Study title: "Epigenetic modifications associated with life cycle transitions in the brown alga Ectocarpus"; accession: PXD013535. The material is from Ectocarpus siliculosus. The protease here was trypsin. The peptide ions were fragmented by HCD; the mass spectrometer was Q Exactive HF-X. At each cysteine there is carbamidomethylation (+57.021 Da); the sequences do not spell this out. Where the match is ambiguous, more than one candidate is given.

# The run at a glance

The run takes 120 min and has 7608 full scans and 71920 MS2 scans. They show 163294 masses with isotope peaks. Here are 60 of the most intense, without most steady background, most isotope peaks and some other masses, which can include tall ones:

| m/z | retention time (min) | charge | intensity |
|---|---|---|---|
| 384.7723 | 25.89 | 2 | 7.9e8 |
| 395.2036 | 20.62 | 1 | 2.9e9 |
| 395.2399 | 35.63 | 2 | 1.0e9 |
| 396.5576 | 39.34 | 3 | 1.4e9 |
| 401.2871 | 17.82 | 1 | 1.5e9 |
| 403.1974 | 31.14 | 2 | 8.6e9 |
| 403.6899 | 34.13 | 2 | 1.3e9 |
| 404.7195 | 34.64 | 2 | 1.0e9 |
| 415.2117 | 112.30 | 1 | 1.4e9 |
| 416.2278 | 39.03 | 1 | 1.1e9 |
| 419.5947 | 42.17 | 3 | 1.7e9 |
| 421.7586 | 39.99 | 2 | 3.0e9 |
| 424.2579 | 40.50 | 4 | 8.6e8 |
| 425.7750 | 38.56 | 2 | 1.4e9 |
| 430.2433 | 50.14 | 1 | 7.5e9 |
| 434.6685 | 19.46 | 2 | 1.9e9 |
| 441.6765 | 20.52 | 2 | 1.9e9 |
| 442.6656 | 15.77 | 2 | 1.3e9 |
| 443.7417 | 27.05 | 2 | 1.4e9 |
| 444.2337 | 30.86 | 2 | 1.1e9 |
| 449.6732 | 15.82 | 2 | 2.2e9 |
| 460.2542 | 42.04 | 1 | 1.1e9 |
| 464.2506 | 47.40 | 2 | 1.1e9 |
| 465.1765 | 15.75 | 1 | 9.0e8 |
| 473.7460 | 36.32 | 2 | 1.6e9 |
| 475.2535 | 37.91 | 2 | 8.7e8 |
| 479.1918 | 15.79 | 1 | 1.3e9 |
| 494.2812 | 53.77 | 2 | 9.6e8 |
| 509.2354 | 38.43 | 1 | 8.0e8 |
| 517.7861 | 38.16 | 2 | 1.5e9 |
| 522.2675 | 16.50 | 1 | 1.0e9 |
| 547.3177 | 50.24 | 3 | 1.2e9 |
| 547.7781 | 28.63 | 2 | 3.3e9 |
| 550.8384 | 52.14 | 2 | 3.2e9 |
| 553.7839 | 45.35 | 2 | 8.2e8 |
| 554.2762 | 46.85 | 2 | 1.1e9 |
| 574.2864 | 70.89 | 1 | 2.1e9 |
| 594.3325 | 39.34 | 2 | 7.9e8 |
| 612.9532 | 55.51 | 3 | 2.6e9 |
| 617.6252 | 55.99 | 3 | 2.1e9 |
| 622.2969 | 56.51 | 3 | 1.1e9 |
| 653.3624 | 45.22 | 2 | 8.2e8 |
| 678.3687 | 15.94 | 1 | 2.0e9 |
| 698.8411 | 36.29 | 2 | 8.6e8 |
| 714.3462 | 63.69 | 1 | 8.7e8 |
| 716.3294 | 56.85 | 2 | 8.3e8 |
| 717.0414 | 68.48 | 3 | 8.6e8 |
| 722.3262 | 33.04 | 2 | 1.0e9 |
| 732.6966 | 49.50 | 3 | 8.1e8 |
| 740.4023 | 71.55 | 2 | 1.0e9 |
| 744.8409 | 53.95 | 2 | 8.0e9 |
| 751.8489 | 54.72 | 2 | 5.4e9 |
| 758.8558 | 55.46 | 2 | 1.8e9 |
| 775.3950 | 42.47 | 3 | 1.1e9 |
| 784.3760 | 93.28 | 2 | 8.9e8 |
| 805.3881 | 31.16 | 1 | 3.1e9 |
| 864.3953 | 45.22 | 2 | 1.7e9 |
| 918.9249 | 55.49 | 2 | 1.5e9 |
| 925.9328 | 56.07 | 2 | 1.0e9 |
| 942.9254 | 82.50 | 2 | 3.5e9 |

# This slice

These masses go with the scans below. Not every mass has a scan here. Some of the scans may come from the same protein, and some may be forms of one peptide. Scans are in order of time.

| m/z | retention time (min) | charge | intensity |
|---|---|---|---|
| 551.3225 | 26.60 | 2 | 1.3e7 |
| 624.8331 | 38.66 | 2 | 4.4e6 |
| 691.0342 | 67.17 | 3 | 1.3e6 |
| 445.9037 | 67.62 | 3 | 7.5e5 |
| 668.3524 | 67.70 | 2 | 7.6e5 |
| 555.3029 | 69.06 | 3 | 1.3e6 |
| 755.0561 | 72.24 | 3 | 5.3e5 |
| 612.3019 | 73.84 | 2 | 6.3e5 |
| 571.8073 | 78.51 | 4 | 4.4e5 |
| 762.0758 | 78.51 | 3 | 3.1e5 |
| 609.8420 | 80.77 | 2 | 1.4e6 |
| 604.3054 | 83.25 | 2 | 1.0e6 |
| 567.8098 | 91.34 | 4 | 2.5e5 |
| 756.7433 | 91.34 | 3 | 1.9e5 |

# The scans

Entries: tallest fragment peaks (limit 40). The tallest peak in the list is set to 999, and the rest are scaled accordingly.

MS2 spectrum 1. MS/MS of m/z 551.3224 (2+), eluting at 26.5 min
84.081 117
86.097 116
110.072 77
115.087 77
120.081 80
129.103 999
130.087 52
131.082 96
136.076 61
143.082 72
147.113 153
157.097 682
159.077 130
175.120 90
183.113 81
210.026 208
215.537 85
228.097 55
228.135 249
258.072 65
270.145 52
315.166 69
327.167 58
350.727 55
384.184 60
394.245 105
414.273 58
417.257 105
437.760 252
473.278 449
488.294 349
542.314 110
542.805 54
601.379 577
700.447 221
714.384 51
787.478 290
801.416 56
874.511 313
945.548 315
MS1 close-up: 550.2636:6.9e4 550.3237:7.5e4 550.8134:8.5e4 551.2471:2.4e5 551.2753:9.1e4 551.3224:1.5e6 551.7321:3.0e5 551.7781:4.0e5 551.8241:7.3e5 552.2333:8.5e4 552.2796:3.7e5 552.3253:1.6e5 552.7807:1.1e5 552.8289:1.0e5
Candidate peptides:
  GVASSVLANRK (very high, 99%)
Source protein: Uncharacterized protein (Esi_0245_0008, D7FT52)
Assigned peaks:
mz,ion
84.081,imm. K-NH3
86.097,imm. L/I
129.103,a2+
130.087,y1-NH3+
131.082,int(AS-CO)
147.113,y1+
157.097,b2+
159.077,int(AS)
228.135,b3+
315.166,b4+
350.727,y6++
384.184,b5-H2O+
394.245,y7++
417.257,y3+
437.760,y8++
473.278,y9++
488.294,y4+
542.314,precursor-H2O++
542.805,precursor-NH3++
601.379,y5+
700.447,y6+
787.478,y7+
874.511,y8+
945.548,y9+

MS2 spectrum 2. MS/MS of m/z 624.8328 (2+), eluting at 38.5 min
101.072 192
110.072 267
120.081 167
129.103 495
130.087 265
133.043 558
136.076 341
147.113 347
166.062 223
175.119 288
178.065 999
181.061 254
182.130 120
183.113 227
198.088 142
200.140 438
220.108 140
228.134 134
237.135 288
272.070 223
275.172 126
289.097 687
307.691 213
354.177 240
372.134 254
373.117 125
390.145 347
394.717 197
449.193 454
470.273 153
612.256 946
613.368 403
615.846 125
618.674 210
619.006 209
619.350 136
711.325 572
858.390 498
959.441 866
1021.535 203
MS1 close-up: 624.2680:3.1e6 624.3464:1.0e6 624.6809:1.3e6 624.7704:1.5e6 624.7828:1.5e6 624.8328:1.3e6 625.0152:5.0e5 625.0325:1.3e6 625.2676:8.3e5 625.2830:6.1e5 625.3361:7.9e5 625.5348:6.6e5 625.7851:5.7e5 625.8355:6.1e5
Candidate peptides:
  QVSSAYPQIAGK (high, 90%)
Source protein: Uncharacterized protein (Esi_0245_0008, D7FT52)
Assigned peaks:
mz,ion
101.072,a1+
129.103,y1-H2O+
130.087,y1-NH3+
136.076,imm. Y
147.113,y1+
200.140,a2+
228.134,b2+
275.172,y3+
613.368,y6+
1021.535,y10+

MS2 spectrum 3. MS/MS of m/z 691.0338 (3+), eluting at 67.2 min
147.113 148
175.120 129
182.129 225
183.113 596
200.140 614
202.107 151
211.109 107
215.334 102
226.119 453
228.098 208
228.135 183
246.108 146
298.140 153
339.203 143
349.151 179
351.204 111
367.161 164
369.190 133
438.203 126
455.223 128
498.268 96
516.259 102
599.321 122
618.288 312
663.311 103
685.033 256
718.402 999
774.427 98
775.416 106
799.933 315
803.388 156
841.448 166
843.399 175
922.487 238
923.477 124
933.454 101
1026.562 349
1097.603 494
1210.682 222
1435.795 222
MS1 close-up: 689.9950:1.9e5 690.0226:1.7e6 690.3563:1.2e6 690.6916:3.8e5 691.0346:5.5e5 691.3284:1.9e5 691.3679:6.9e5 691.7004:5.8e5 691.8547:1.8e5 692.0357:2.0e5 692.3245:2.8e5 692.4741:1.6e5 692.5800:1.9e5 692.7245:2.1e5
Relative to scan 2, this peptide measures about 822.43 Da heavier. Shared peaks include that scan's b2+ and y1+. Shifted by that mass: that scan's y3+ to 1097.603 (y10+ here), y6+ to 1435.795 (y13+ here).
Candidate peptides:
  QVSSAYPQIAGKELTFGFK (very high, 99%)
Source protein: Uncharacterized protein (Esi_0245_0008, D7FT52)
Assigned peaks:
mz,ion
147.113,y1+
200.140,a2+
211.109,b2-NH3+
226.119,int(PQ)
228.098,int(SSA-H2O)
228.135,b2+
246.108,int(SSA)
298.140,b3-NH3+
339.203,int(PQI)
351.204,y3+
455.223,b5-H2O+
498.268,y4+
599.321,y5+
618.288,b6-H2O+
685.033,precursor-H2O+++
718.402,y13++
799.933,y14++
841.448,y7+
843.399,b8-H2O+
922.487,y17++
1026.562,y9+
1097.603,y10+
1210.682,y11+
1435.795,y13+

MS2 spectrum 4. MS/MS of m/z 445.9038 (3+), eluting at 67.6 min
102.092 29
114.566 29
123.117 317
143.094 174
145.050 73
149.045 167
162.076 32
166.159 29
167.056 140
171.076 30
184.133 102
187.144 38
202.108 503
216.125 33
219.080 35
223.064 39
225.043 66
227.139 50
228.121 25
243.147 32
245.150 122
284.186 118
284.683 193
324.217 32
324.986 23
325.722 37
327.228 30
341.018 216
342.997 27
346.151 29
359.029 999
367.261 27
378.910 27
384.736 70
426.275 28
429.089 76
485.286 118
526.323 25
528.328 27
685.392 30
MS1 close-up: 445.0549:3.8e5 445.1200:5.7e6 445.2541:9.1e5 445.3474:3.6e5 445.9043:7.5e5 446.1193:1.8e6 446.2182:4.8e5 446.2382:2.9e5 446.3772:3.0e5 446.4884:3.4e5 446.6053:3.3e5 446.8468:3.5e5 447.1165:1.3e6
Candidate peptides:
  DMTLGPLDAFKK (low, 60%)
Source protein: Uncharacterized protein (Esi_0245_0008, D7FT52), if the peptide is right
Assigned peaks:
mz,ion
219.080,a2+

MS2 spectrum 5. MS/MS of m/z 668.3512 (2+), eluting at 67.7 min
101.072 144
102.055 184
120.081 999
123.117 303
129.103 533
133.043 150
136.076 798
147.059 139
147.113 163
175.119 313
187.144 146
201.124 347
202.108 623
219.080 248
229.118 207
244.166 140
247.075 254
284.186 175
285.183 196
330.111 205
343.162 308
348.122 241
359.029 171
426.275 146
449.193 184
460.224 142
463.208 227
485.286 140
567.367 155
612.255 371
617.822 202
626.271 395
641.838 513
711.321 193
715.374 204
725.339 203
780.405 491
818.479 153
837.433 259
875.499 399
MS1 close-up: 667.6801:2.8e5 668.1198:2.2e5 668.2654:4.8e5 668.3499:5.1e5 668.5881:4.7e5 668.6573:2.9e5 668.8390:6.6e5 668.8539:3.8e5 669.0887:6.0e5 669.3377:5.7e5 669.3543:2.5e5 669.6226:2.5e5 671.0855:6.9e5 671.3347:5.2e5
Candidate peptides:
  DMTLGPLDAFKK (high, 90%)
Source protein: Uncharacterized protein (Esi_0245_0008, D7FT52)
Assigned peaks:
mz,ion
120.081,imm. F
129.103,y1-H2O+
147.113,y1+
219.080,a2+
247.075,b2+
330.111,b3-H2O+
348.122,b3+
818.479,y7+
875.499,y8+

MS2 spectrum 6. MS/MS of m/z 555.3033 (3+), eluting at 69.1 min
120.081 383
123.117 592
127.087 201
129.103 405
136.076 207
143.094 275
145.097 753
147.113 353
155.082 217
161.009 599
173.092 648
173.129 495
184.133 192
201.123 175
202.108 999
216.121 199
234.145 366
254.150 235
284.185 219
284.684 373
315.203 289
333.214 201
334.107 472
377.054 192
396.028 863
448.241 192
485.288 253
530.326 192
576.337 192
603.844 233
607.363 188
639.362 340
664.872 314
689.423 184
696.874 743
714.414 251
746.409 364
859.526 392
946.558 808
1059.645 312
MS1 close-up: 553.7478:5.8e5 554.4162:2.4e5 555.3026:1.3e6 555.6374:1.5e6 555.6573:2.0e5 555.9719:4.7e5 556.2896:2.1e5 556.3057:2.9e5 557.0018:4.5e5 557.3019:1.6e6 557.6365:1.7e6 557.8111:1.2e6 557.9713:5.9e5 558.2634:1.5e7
Candidate peptides:
  ATVDAM[Oxidation]ISGLLKDVSK (very high, 99%)
Source protein: Uncharacterized protein (Esi_0245_0008, D7FT52)
Assigned peaks:
mz,ion
129.103,y1-H2O+
145.097,a2+
147.113,y1+
155.082,b2-H2O+
173.092,b2+
173.129,int(TV-CO)
201.123,int(TV)
234.145,y2+
254.150,b3-H2O+
315.203,y3-H2O+
333.214,y3+
334.107,int(DAM[Oxidation])
448.241,y4+
530.326,y10++
576.337,y5+
603.844,y11++
607.363,y12-CH4SO++
639.362,y12++
664.872,y13-CH4SO++
689.423,y6+
696.874,y13++
714.414,y14-CH4SO++
746.409,y14++
859.526,y8+
946.558,y9+
1059.645,y10+

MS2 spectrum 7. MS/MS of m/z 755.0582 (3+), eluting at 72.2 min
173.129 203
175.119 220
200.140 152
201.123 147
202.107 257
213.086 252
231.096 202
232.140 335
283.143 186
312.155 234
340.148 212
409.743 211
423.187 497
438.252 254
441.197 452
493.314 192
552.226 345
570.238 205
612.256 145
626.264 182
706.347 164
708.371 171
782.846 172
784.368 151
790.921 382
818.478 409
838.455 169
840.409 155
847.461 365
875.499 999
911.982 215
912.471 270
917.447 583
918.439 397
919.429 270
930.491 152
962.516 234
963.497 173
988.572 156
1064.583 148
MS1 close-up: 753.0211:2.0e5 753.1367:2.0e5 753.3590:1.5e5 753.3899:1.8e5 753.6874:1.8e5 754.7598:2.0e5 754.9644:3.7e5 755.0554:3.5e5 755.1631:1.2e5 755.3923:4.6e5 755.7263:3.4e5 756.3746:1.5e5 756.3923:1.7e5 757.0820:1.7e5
Candidate peptides:
  [Gln->pyro-Glu]-QEVTEITKDM[Oxidation]TLGPLDAFKK (very high, 99%)
Source protein: Uncharacterized protein (Esi_0245_0008, D7FT52)
Assigned peaks:
mz,ion
173.129,int(VT-CO)
201.123,int(VT)
213.086,a2+
231.096,int(TE)
312.155,a3+
340.148,b3+
409.743,y7++
423.187,b4-H2O+
438.252,y8++
441.197,b4+
493.314,y4+
552.226,b5-H2O+
570.238,b5+
784.368,b7+
790.921,y14++
818.478,y7+
838.455,y15-H2O++
847.461,y15++
875.499,y8+
911.982,y16++
912.471,b8+
962.516,y17++
988.572,y9+

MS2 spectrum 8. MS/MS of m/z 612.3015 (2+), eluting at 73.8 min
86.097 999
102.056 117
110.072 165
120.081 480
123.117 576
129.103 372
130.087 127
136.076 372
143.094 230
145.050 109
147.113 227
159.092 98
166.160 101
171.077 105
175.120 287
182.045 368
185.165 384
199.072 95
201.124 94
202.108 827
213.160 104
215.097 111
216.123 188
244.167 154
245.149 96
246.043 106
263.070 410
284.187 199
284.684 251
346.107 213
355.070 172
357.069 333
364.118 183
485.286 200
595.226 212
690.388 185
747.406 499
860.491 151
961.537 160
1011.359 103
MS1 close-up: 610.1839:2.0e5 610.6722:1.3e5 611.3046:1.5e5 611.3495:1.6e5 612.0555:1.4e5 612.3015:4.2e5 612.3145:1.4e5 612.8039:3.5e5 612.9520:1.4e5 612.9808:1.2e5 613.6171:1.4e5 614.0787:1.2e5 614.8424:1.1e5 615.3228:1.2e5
Candidate peptides:
  DM[Oxidation]TLGPLDAFK (very high, 99%)
Source protein: Uncharacterized protein (Esi_0245_0008, D7FT52)
Assigned peaks:
mz,ion
86.097,imm. L/I
120.081,imm. F
129.103,y1-H2O+
130.087,y1-NH3+
147.113,y1+
199.072,b2-CH4SO+
263.070,b2+
346.107,b3-H2O+
364.118,b3+
690.388,y6+
747.406,y7+
860.491,y8+
961.537,y9+

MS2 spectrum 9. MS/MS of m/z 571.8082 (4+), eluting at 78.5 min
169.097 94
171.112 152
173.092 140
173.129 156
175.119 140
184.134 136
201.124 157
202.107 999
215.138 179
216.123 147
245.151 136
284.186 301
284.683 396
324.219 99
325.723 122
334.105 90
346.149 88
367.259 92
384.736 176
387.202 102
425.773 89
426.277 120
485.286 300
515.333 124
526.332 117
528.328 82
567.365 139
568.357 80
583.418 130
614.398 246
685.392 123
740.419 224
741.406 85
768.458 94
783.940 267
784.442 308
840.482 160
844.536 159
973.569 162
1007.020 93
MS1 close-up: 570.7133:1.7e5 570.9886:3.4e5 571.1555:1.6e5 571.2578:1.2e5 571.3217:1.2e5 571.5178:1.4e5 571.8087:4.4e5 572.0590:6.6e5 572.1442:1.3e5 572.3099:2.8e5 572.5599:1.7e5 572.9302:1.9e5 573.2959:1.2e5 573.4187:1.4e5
Candidate peptides:
  ATVDAM[Oxidation]ISGLLKDVSKYSLEK (high, 90%)
Source protein: Uncharacterized protein (Esi_0245_0008, D7FT52)
Assigned peaks:
mz,ion
173.092,b2+
740.419,y13++
783.940,y14++
784.442,y14++ 13C
840.482,y15++

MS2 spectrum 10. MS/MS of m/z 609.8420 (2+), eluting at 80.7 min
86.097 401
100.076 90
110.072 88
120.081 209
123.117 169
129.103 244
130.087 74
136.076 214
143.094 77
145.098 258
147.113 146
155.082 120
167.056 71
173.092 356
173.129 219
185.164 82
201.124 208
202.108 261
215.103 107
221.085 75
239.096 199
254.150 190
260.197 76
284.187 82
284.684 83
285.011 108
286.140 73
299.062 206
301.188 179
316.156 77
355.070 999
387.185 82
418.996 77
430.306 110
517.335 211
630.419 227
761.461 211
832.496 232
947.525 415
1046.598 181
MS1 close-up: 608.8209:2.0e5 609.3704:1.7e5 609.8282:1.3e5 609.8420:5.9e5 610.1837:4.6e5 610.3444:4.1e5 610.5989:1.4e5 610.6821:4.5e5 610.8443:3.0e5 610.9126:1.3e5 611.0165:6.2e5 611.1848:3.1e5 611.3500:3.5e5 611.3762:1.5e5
Candidate peptides:
  ATVDAMISGLLK (very high, 99%)
Source protein: Uncharacterized protein (Esi_0245_0008, D7FT52)
Assigned peaks:
mz,ion
86.097,imm. L/I
129.103,y1-H2O+
130.087,y1-NH3+
145.098,a2+
147.113,y1+
155.082,b2-H2O+
173.092,b2+
173.129,int(TV-CO)
201.124,int(TV)
215.103,int(VD)
254.150,b3-H2O+
260.197,y2+
286.140,int(VDA)
387.185,b4+
430.306,y4+
517.335,y5+
630.419,y6+
761.461,y7+
832.496,y8+
947.525,y9+
1046.598,y10+

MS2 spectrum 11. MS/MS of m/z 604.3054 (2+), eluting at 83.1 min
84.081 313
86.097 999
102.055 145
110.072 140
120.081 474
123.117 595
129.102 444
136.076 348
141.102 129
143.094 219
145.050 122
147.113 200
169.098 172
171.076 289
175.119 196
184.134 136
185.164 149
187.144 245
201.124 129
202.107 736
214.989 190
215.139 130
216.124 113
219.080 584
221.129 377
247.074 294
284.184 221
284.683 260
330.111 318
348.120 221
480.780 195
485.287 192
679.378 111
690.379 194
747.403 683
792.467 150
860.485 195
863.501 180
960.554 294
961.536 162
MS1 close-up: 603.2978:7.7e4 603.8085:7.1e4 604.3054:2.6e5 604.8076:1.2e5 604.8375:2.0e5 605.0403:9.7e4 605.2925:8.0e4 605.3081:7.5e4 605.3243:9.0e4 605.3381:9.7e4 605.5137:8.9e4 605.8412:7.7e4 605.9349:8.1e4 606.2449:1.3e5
Compared with scan 8, this peptide measures about 15.99 Da lighter. Recurring here: scan 8's y1+, y6+, y7+, y8+ and y9+. Shifted by that mass: scan 8's b2+ to 247.074, b3+ to 348.120.
Candidate peptides:
  DMTLGPLDAFK (very high, 99%)
Source protein: Uncharacterized protein (Esi_0245_0008, D7FT52)
Assigned peaks:
mz,ion
84.081,imm. K-NH3
86.097,imm. L/I
120.081,imm. F
129.102,y1-H2O+
147.113,y1+
219.080,a2+
247.074,b2+
330.111,b3-H2O+
348.120,b3+
690.379,y6+
747.403,y7+
860.485,y8+
961.536,y9+

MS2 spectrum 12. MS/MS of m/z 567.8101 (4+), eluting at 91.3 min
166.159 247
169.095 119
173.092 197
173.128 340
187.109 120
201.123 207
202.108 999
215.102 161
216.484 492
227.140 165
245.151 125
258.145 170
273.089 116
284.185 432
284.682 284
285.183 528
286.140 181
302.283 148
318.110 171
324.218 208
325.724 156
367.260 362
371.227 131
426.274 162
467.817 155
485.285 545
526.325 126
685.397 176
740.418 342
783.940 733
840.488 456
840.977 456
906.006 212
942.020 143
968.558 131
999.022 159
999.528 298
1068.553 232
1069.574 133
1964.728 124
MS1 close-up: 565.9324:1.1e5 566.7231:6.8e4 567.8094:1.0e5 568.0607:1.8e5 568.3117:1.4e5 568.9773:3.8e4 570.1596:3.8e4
Relative to scan 9, the neutral mass is about 15.99 Da lighter. The peaks in common include scan 9's b2+, y13++, y14++ and y15++.
Candidate peptides:
  ATVDAMISGLLKDVSKYSLEK (high, 90%)
Source protein: Uncharacterized protein (Esi_0245_0008, D7FT52)
Assigned peaks:
mz,ion
173.092,b2+
258.145,y2-H2O+
286.140,int(VDA)
318.110,int(DAM)
371.227,y3-H2O+
740.418,y13++
783.940,y14++
840.488,y15++
906.006,y16++
999.022,y18++
999.528,y18++ 13C
1068.553,y9+

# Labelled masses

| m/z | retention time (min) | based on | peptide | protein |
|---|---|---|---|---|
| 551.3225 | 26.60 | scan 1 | GVASSVLANRK | Uncharacterized protein (D7FT52) |
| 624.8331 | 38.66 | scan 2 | QVSSAYPQIAGK | Uncharacterized protein (D7FT52) |
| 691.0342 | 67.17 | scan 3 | QVSSAYPQIAGKELTFGFK | Uncharacterized protein (D7FT52) |
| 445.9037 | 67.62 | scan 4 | DMTLGPLDAFKK (uncertain) | Uncharacterized protein (D7FT52), if the peptide is right |
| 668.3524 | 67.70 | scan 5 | DMTLGPLDAFKK | Uncharacterized protein (D7FT52) |
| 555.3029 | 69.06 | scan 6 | ATVDAM[Oxidation]ISGLLKDVSK | Uncharacterized protein (D7FT52) |
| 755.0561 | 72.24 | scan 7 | [Gln->pyro-Glu]-QEVTEITKDM[Oxidation]TLGPLDAFKK | Uncharacterized protein (D7FT52) |
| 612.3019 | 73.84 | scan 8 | DM[Oxidation]TLGPLDAFK | Uncharacterized protein (D7FT52) |
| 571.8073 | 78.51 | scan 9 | ATVDAM[Oxidation]ISGLLKDVSKYSLEK | Uncharacterized protein (D7FT52) |
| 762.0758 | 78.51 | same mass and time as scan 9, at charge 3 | ATVDAM[Oxidation]ISGLLKDVSKYSLEK | Uncharacterized protein (D7FT52) |
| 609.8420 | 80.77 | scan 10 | ATVDAMISGLLK | Uncharacterized protein (D7FT52) |
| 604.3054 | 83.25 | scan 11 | DMTLGPLDAFK | Uncharacterized protein (D7FT52) |
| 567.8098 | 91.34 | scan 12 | ATVDAMISGLLKDVSKYSLEK | Uncharacterized protein (D7FT52) |
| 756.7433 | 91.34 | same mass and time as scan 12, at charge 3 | ATVDAMISGLLKDVSKYSLEK | Uncharacterized protein (D7FT52) |

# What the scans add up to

- Scans 1, 2, 3, 5, 6, 7, 8, 9, 10, 11 and 12: 9 peptides of Uncharacterized protein (Esi_0245_0008, D7FT52). These scans cover residues 126-157, 162-180 and 193-212 of its 216 residues. Scan 4 may belong here too.